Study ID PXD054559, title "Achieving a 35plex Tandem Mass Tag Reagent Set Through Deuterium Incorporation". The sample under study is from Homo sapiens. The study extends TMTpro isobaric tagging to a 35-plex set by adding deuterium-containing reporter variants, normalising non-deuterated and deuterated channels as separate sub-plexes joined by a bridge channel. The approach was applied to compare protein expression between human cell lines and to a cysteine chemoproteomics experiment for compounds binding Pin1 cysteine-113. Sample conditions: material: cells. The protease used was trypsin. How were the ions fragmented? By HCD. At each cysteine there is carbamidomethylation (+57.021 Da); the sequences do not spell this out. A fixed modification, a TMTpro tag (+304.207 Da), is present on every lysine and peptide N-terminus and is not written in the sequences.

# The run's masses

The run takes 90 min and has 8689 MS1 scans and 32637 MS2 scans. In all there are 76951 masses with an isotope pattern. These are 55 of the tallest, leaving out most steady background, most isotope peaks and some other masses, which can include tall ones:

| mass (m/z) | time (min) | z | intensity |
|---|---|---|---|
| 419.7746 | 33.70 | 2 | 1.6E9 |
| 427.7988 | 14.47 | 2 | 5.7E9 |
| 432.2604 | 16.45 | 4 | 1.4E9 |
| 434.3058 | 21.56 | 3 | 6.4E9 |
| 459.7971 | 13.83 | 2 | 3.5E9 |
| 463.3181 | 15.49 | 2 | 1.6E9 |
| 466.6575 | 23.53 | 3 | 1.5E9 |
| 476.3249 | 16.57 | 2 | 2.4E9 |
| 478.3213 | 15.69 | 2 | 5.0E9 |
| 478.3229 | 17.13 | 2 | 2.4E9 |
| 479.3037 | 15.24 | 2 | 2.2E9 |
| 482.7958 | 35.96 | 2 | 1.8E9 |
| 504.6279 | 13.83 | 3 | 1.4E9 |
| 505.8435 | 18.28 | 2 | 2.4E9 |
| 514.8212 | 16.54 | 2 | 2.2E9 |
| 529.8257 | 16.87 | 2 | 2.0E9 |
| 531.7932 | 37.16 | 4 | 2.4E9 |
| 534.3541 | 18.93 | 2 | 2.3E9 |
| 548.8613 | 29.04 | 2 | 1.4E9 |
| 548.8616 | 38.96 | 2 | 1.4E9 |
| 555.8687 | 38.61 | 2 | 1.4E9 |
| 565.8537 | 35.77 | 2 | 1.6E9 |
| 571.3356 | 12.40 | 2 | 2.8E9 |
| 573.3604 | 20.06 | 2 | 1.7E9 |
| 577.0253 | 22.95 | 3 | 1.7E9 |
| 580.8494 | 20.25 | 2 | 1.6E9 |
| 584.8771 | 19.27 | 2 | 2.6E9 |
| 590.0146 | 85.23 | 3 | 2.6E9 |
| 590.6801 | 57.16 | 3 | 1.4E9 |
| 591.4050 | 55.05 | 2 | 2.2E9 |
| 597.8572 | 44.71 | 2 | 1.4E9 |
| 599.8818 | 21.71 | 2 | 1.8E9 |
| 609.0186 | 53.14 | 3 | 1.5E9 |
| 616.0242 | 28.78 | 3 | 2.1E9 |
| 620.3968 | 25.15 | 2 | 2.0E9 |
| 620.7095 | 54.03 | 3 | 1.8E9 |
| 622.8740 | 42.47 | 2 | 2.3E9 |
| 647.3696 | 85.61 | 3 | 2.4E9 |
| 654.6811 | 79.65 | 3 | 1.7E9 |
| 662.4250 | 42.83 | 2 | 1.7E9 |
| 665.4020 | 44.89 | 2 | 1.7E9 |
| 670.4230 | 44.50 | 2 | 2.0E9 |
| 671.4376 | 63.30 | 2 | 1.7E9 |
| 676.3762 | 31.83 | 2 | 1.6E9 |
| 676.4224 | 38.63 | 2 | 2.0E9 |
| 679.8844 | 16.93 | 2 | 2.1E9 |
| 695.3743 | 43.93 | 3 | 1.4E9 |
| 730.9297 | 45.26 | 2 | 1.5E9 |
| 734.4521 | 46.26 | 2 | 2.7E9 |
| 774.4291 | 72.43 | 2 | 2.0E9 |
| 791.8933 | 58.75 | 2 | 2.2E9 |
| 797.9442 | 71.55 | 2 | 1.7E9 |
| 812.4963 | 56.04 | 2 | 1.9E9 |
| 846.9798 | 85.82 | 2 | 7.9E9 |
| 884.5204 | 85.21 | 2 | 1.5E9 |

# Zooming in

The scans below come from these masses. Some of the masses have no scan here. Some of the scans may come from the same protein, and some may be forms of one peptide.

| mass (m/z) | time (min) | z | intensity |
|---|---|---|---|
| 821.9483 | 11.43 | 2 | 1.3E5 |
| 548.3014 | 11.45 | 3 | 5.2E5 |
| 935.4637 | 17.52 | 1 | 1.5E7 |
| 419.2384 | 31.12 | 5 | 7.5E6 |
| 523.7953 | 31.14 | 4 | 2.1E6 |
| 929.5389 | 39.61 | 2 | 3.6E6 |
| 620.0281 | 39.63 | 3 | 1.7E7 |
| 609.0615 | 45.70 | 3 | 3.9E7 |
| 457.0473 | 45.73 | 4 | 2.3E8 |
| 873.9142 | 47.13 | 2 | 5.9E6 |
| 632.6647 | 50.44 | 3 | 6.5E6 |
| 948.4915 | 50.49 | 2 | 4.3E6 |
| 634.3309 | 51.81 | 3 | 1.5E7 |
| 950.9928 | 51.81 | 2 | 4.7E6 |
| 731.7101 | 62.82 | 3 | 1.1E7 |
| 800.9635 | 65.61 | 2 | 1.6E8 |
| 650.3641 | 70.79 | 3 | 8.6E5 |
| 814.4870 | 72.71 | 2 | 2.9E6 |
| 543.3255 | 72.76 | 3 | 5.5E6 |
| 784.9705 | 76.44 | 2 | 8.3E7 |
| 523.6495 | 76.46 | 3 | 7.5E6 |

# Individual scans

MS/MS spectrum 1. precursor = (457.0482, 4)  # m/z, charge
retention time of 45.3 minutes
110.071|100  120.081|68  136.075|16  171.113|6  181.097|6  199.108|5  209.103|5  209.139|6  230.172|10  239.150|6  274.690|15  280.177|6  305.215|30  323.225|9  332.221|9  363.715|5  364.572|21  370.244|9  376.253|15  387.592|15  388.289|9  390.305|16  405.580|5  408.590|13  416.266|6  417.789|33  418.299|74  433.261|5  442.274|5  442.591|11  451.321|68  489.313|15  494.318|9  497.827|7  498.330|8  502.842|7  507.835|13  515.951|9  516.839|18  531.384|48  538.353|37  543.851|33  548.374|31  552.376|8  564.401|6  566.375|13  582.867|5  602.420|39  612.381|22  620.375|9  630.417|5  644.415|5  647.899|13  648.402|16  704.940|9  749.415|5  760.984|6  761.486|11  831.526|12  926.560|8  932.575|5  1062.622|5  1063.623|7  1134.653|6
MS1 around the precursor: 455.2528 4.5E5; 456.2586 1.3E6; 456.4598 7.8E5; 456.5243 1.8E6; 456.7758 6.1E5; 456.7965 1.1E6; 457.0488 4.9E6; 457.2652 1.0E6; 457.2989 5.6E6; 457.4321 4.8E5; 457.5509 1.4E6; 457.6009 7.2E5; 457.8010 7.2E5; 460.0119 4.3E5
Match: LLAHVRPPVSK
Certainty: 99%
Alternatives: none found
Assignments:
m/z 110.071: imm H
m/z 209.103: internal AH
m/z 305.215: tag ion
m/z 332.221: b6^3+
m/z 364.572: b7^3+
m/z 370.244: b4^2+
m/z 390.305: a1
m/z 408.590: y8^3+
m/z 416.266: y5^2+
m/z 418.299: b1
m/z 451.321: y1
m/z 489.313: b6-NH3^2+
m/z 494.318: y6^2+
m/z 497.827: b6^2+
m/z 498.330: b6^2+ M+1
m/z 531.384: b2
m/z 538.353: y2
m/z 543.851: y7^2+
m/z 602.420: b3
m/z 612.381: y8^2+
m/z 644.415: b9^2+
m/z 647.899: y9^2+
m/z 648.402: y9^2+ M+1
m/z 831.526: y5

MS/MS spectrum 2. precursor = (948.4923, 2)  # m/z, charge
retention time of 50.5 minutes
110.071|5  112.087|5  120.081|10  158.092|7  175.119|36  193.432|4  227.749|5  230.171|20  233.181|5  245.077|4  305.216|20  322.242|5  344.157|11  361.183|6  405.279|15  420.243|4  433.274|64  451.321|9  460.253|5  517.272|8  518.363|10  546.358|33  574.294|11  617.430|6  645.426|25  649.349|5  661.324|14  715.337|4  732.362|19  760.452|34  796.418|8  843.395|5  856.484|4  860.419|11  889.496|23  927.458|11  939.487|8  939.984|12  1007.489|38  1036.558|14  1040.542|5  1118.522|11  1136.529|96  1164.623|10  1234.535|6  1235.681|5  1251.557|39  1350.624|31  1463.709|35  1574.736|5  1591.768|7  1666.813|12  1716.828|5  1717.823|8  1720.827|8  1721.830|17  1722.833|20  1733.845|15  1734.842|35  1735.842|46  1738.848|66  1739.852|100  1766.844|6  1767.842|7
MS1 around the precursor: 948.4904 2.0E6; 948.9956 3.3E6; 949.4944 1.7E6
Match: QLVDEFQASGGVGER
Certainty: 99%
Alternatives: none found
Assignments:
m/z 112.087: imm R-NH3
m/z 120.081: imm F
m/z 158.092: y1-NH3
m/z 175.119: y1
m/z 245.077: internal DE
m/z 305.216: tag ion
m/z 344.157: y3-NH3
m/z 361.183: y3
m/z 405.279: a1
m/z 433.274: b1
m/z 460.253: y4
m/z 517.272: y5
m/z 518.363: a2
m/z 546.358: b2
m/z 574.294: y6
m/z 617.430: a3
m/z 645.426: b3
m/z 661.324: y7
m/z 715.337: y8-NH3
m/z 732.362: y8
m/z 760.452: b4
m/z 843.395: y9-NH3
m/z 860.419: y9
m/z 889.496: b5
m/z 939.487: precursor-H2O^2+
m/z 939.984: precursor-NH3^2+
m/z 1007.489: y10
m/z 1036.558: b6
m/z 1118.522: y11-H2O
m/z 1136.529: y11
m/z 1164.623: b7
m/z 1234.535: y12-NH3
m/z 1251.557: y12
m/z 1350.624: y13
m/z 1463.709: y14

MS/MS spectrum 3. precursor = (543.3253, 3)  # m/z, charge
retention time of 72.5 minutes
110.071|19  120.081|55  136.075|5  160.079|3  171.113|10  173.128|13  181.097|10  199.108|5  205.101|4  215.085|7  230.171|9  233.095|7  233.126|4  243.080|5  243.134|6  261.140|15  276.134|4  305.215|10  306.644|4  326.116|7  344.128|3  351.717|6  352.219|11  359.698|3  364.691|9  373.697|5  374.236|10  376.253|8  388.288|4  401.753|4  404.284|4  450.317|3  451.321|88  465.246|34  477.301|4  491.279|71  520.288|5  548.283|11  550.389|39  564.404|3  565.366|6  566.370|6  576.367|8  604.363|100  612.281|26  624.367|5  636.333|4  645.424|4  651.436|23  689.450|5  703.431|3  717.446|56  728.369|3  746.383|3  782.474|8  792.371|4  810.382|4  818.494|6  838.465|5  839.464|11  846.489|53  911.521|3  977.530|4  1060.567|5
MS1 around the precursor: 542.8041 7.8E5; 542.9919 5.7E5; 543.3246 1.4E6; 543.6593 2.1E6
Match: ADILEMTVK
Certainty: 99%
Alternatives: none found
Assignments:
m/z 205.101: internal MT-CO
m/z 215.085: internal MT-H2O
m/z 233.095: internal MT
m/z 243.134: internal LE
m/z 305.215: tag ion
m/z 376.253: b1
m/z 451.321: y1
m/z 491.279: b2
m/z 550.389: y2
m/z 576.367: a3
m/z 604.363: b3
m/z 651.436: y3
m/z 689.450: a4
m/z 717.446: b4
m/z 782.474: y4
m/z 818.494: a5
m/z 846.489: b5
m/z 911.521: y5
m/z 977.530: b6
m/z 1060.567: b7-H2O

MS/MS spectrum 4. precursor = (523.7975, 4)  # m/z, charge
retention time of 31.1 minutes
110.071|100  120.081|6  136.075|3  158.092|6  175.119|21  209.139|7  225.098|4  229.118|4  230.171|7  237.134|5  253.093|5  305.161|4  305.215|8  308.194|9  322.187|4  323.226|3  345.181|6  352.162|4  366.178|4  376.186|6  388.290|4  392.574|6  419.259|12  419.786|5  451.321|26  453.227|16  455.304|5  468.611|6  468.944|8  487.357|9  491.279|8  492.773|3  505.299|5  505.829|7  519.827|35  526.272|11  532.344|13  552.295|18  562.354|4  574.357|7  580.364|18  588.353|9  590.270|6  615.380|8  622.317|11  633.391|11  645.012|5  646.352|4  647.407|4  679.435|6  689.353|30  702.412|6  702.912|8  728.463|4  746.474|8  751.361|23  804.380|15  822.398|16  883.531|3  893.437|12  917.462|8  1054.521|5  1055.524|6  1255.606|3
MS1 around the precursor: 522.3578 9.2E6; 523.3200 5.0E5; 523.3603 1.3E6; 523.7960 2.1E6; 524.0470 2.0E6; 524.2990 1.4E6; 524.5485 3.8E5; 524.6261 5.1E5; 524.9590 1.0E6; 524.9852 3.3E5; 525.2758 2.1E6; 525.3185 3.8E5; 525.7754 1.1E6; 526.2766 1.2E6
Match: TKAEHLDHVMFR
Certainty: 99%
Alternatives: none found
Assignments:
m/z 110.071: imm H
m/z 120.081: imm F
m/z 158.092: y1-NH3
m/z 175.119: y1
m/z 209.139: internal HV-CO
m/z 225.098: internal DH-CO
m/z 229.118: internal LD
m/z 237.134: internal HV
m/z 253.093: internal DH
m/z 305.161: y2-NH3
m/z 305.215: tag ion
m/z 322.187: y2
m/z 345.181: y5^2+
m/z 352.162: internal DHV
m/z 366.178: internal HLD
m/z 392.574: b5^3+
m/z 419.786: b2^2+
m/z 453.227: y3
m/z 455.304: b3^2+
m/z 468.611: b7^3+
m/z 468.944: b7^3+ M+1
m/z 519.827: b4^2+
m/z 552.295: y4
m/z 588.353: b5^2+
m/z 615.380: internal KAE-H2O
m/z 633.391: internal KAE
m/z 689.353: y5
m/z 702.412: b7^2+
m/z 702.912: b7^2+ M+1
m/z 804.380: y6
m/z 917.462: y7
m/z 1054.521: y8
m/z 1055.524: y8 M+1

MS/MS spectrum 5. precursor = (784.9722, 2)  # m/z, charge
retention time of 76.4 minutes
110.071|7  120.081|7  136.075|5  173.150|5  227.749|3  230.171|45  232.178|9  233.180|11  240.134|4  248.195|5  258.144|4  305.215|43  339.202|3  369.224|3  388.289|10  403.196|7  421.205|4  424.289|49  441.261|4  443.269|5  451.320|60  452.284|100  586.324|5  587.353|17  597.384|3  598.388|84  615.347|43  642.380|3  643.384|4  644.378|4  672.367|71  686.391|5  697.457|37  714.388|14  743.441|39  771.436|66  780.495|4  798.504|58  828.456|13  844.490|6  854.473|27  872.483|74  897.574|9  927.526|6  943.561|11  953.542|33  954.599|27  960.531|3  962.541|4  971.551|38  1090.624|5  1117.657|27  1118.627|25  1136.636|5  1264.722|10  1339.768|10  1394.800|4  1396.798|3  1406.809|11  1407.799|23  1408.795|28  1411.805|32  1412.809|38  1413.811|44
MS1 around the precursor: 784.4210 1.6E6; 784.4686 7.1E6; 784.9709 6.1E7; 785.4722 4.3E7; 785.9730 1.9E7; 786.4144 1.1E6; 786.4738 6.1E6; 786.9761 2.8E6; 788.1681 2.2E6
Match: FYGVTVFK
Certainty: 99%
Alternatives: none found
Assignments:
m/z 120.081: imm F
m/z 136.075: imm Y
m/z 240.134: internal GVT-H2O
m/z 258.144: internal GVT
m/z 305.215: tag ion
m/z 421.205: internal YGVT
m/z 424.289: a1
m/z 451.320: y1
m/z 452.284: b1
m/z 587.353: a2
m/z 598.388: y2
m/z 615.347: b2
m/z 644.378: a3
m/z 672.367: b3
m/z 697.457: y3
m/z 743.441: a4
m/z 771.436: b4
m/z 780.495: y4-H2O
m/z 798.504: y4
m/z 844.490: a5
m/z 854.473: b5-H2O
m/z 872.483: b5
m/z 897.574: y5
m/z 943.561: a6
m/z 953.542: b6-H2O
m/z 954.599: y6
m/z 971.551: b6
m/z 1090.624: a7
m/z 1117.657: y7
m/z 1118.627: b7

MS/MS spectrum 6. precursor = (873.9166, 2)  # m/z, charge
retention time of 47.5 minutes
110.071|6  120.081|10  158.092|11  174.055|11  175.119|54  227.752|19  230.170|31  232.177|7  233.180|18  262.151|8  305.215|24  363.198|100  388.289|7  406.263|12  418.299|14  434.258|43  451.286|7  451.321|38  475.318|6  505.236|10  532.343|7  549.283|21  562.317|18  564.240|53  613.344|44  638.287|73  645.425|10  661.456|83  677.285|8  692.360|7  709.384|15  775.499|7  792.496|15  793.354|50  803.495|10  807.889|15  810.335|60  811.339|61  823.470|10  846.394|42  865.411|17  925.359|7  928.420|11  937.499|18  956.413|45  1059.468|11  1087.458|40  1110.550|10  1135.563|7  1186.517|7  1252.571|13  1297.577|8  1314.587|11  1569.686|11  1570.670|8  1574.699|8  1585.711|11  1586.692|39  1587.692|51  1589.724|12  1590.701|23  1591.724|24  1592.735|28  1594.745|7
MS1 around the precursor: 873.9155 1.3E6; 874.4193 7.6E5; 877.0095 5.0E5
Match: EQFLDGDGW[+31.9898]TSR
Certainty: 85%
Alternatives: none found
Assignments:
m/z 120.081: imm F
m/z 158.092: y1-NH3
m/z 175.119: y1
m/z 262.151: y2
m/z 305.215: tag ion
m/z 363.198: y3
m/z 406.263: a1
m/z 434.258: b1
m/z 562.317: b2
m/z 564.240: y4-NH3
m/z 638.287: y5
m/z 692.360: b3-NH3
m/z 709.384: b3
m/z 810.335: y7
m/z 811.339: y7 M+1
m/z 865.411: precursor-NH3^2+
m/z 925.359: y8
m/z 937.499: b5

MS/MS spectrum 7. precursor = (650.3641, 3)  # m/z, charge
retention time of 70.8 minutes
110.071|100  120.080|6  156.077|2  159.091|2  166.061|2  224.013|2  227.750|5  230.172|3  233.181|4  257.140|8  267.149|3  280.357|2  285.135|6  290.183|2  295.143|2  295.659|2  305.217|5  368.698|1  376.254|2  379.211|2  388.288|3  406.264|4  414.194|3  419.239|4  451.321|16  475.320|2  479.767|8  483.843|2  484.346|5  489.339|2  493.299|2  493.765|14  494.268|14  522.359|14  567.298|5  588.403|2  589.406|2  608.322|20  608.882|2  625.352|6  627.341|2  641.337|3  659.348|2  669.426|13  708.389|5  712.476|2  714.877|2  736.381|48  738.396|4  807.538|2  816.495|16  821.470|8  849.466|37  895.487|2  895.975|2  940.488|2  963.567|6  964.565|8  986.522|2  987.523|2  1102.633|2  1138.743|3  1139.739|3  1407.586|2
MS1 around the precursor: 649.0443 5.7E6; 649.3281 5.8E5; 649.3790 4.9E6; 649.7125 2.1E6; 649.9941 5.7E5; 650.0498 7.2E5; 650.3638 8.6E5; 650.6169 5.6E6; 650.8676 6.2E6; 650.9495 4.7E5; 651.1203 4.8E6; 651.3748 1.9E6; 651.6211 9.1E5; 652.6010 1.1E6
Match: TSDQIHFFFAK
Certainty: 99%
Alternatives: none found
Assignments:
m/z 110.071: imm H
m/z 120.080: imm F
m/z 257.140: internal HF-CO
m/z 267.149: internal FF-CO
m/z 285.135: internal HF
m/z 295.143: internal FF
m/z 305.217: tag ion
m/z 379.211: internal QIH
m/z 406.264: b1
m/z 451.321: y1
m/z 493.299: b2
m/z 493.765: b6^2+
m/z 494.268: b6^2+ M+1
m/z 522.359: y2
m/z 567.298: b7^2+
m/z 608.322: b3
m/z 669.426: y3
m/z 708.389: a4
m/z 736.381: b4
m/z 816.495: y4
m/z 821.470: a5
m/z 849.466: b5
m/z 963.567: y5
m/z 986.522: b6
m/z 987.523: b6 M+1

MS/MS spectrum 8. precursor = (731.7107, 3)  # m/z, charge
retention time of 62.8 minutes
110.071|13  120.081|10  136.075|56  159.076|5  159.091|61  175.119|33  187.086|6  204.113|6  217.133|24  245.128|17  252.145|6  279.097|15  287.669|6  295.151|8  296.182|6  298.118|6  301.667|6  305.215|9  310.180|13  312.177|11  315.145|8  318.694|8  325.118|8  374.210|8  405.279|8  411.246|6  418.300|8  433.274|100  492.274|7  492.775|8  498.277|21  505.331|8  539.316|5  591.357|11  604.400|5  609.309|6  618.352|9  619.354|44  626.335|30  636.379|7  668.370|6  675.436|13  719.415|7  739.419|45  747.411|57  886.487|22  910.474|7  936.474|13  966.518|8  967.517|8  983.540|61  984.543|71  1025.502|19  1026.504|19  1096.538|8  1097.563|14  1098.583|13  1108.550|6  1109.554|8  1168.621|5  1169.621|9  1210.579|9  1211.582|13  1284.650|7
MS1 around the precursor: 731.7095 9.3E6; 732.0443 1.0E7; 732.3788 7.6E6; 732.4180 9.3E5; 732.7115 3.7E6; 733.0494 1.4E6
Match: QWQYDANPFLQSVHR
Certainty: 99%
Alternatives: none found
Assignments:
m/z 110.071: imm H
m/z 120.081: imm F
m/z 136.075: imm Y
m/z 159.091: imm W
m/z 175.119: y1
m/z 217.133: internal PF-CO
m/z 245.128: internal PF
m/z 279.097: internal YD
m/z 295.151: y2-NH3
m/z 305.215: tag ion
m/z 312.177: y2
m/z 315.145: internal WQ
m/z 405.279: a1
m/z 411.246: y3
m/z 433.274: b1
m/z 492.274: y8^2+
m/z 492.775: y8^2+ M+1
m/z 498.277: y4
m/z 591.357: a2
m/z 609.309: y5-NH3
m/z 619.354: b2
m/z 626.335: y5
m/z 719.415: a3
m/z 739.419: y6
m/z 747.411: b3
m/z 886.487: y7
m/z 910.474: b4
m/z 966.518: y8-NH3
m/z 967.517: y8-NH3 M+1
m/z 983.540: y8
m/z 984.543: y8 M+1
m/z 1025.502: b5
m/z 1026.504: b5 M+1
m/z 1096.538: b6
m/z 1168.621: y10
m/z 1210.579: b7
m/z 1211.582: b7 M+1

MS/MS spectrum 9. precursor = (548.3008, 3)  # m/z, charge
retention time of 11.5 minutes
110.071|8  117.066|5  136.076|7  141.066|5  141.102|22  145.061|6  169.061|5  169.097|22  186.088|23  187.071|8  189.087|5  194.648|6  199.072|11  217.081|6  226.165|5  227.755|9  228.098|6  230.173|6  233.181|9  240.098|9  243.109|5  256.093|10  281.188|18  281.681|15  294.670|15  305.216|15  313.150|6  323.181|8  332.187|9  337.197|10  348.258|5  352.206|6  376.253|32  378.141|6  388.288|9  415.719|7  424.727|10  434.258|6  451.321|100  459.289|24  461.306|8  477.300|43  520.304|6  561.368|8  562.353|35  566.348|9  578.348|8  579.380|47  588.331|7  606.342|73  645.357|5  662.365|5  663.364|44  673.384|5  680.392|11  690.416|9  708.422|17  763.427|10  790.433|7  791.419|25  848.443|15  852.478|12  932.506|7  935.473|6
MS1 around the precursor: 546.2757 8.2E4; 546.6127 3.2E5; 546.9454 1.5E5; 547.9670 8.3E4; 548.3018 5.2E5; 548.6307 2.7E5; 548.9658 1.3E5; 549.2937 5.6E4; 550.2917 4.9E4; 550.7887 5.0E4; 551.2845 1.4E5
Match: ATEGQGSEQK
Certainty: 99%
Alternatives: none found
Assignments:
m/z 117.066: internal GS-CO
m/z 145.061: internal GS
m/z 169.061: internal EG-H2O
m/z 186.088: internal GQ
m/z 187.071: internal EG
m/z 189.087: internal SE-CO
m/z 199.072: internal SE-H2O
m/z 217.081: internal SE
m/z 226.165: y1^2+
m/z 243.109: internal GQG
m/z 281.681: y2-NH3^2+
m/z 305.216: tag ion
m/z 348.258: a1
m/z 376.253: b1
m/z 451.321: y1
m/z 459.289: b2-H2O
m/z 477.300: b2
m/z 561.368: y2-H2O
m/z 562.353: y2-NH3
m/z 578.348: a3
m/z 579.380: y2
m/z 588.331: b3-H2O
m/z 606.342: b3
m/z 645.357: b4-H2O
m/z 663.364: b4
m/z 690.416: y3-H2O
m/z 708.422: y3
m/z 763.427: a5
m/z 791.419: b5
m/z 848.443: b6
m/z 852.478: y5
m/z 935.473: b7

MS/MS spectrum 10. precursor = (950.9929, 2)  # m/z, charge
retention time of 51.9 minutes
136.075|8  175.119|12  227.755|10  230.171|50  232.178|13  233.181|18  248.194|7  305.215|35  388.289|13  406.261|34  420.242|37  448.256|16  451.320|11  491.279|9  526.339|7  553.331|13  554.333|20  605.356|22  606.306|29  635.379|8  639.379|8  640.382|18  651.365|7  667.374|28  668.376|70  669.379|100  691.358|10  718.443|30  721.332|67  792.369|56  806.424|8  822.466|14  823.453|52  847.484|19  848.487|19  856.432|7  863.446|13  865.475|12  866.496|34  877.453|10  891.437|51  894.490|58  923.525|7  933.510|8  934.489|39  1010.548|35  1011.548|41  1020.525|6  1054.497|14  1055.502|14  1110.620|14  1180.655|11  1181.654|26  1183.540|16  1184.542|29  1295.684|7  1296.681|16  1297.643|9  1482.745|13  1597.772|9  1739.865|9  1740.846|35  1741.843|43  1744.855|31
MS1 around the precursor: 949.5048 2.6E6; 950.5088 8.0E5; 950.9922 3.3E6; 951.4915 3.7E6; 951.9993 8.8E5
Match: DADDAVYELD[-18.0106]GK
Certainty: 90%
Alternatives: none found
Assignments:
m/z 136.075: imm Y
m/z 305.215: tag ion
m/z 420.242: b1
m/z 451.320: y1
m/z 491.279: b2
m/z 605.356: y3
m/z 606.306: b3
m/z 718.443: y4
m/z 721.332: b4
m/z 792.369: b5
m/z 847.484: y5
m/z 848.487: y5 M+1
m/z 863.446: a6
m/z 891.437: b6
m/z 1010.548: y6
m/z 1011.548: y6 M+1
m/z 1054.497: b7
m/z 1055.502: b7 M+1
m/z 1180.655: y8
m/z 1183.540: b8
m/z 1295.684: y9

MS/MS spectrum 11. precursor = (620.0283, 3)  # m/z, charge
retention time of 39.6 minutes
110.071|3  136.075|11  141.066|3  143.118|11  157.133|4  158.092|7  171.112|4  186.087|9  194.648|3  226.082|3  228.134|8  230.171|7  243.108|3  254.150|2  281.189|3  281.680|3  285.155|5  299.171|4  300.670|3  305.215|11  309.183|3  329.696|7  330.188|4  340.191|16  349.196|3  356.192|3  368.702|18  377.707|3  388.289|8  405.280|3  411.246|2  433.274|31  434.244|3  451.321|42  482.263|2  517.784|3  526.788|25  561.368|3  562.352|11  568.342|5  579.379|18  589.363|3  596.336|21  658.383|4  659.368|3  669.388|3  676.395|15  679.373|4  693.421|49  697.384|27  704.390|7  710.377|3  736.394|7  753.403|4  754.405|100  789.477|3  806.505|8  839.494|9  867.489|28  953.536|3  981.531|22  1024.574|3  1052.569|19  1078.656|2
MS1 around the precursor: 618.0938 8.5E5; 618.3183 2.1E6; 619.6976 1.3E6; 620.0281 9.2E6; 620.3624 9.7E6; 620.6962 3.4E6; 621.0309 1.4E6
Match: QYTGINAINQK
Certainty: 99%
Alternatives: none found
Assignments:
m/z 136.075: imm Y
m/z 143.118: internal GI-CO
m/z 158.092: internal NA-CO
m/z 171.112: internal GI
m/z 186.087: internal NA
m/z 228.134: internal IN
m/z 243.108: internal NQ
m/z 281.680: y2-NH3^2+
m/z 285.155: internal GIN
m/z 299.171: internal INA
m/z 305.215: tag ion
m/z 356.192: internal INQ
m/z 405.280: a1
m/z 433.274: b1
m/z 451.321: y1
m/z 561.368: y2-H2O
m/z 562.352: y2-NH3
m/z 568.342: a2
m/z 579.379: y2
m/z 596.336: b2
m/z 669.388: a3
m/z 676.395: y3-NH3
m/z 679.373: b3-H2O
m/z 693.421: y3
m/z 697.384: b3
m/z 736.394: b4-H2O
m/z 754.405: b4
m/z 789.477: y4-NH3
m/z 806.505: y4
m/z 839.494: a5
m/z 867.489: b5
m/z 953.536: a6
m/z 981.531: b6
m/z 1024.574: a7
m/z 1052.569: b7

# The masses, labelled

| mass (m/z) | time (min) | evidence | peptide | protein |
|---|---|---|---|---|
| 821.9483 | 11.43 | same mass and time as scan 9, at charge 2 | ATEGQGSEQK | SERPINC1 of Bos taurus, a contaminant |
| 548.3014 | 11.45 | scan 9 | ATEGQGSEQK | SERPINC1 of Bos taurus, a contaminant |
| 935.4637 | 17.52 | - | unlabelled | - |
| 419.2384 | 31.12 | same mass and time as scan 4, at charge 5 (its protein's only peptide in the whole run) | TKAEHLDHVMFR | PGM3 (rests on one peptide) |
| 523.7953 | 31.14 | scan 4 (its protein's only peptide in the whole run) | TKAEHLDHVMFR | PGM3 (rests on one peptide) |
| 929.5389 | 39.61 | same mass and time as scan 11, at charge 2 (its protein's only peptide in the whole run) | QYTGINAINQK | ACTR3B (or a close relative) (rests on one peptide) |
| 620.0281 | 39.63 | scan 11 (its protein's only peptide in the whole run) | QYTGINAINQK | ACTR3B (or a close relative) (rests on one peptide) |
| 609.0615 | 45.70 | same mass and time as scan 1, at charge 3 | LLAHVRPPVSK | PFKM |
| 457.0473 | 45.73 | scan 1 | LLAHVRPPVSK | PFKM |
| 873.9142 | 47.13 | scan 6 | EQFLDGDGW[+31.9898]TSR | CALR |
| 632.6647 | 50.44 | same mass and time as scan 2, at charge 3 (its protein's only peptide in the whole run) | QLVDEFQASGGVGER | CRAT (rests on one peptide) |
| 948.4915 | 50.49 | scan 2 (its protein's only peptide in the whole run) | QLVDEFQASGGVGER | CRAT (rests on one peptide) |
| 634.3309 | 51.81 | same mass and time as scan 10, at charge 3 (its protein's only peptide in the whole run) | DADDAVYELD[-18.0106]GK | SRSF5 (rests on one peptide) |
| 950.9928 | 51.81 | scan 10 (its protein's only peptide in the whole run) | DADDAVYELD[-18.0106]GK | SRSF5 (rests on one peptide) |
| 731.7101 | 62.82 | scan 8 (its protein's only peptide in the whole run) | QWQYDANPFLQSVHR | MED15 (rests on one peptide) |
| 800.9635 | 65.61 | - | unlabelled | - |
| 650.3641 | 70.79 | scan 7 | TSDQIHFFFAK | SERPINC1 of Bos taurus, a contaminant |
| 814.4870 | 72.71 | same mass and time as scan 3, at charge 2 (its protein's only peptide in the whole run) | ADILEMTVK | HES1 (rests on one peptide) |
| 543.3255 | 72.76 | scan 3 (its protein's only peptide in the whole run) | ADILEMTVK | HES1 (rests on one peptide) |
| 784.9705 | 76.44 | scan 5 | FYGVTVFK | P3H1 |
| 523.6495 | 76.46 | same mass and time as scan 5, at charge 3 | FYGVTVFK | P3H1 |

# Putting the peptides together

- Scans 7 and 9: 2 peptides of Antithrombin-III (SERPINC1, P41361, Bos taurus), a common contaminant. These scans cover residues 63-72 and 148-158 of its 465 residues.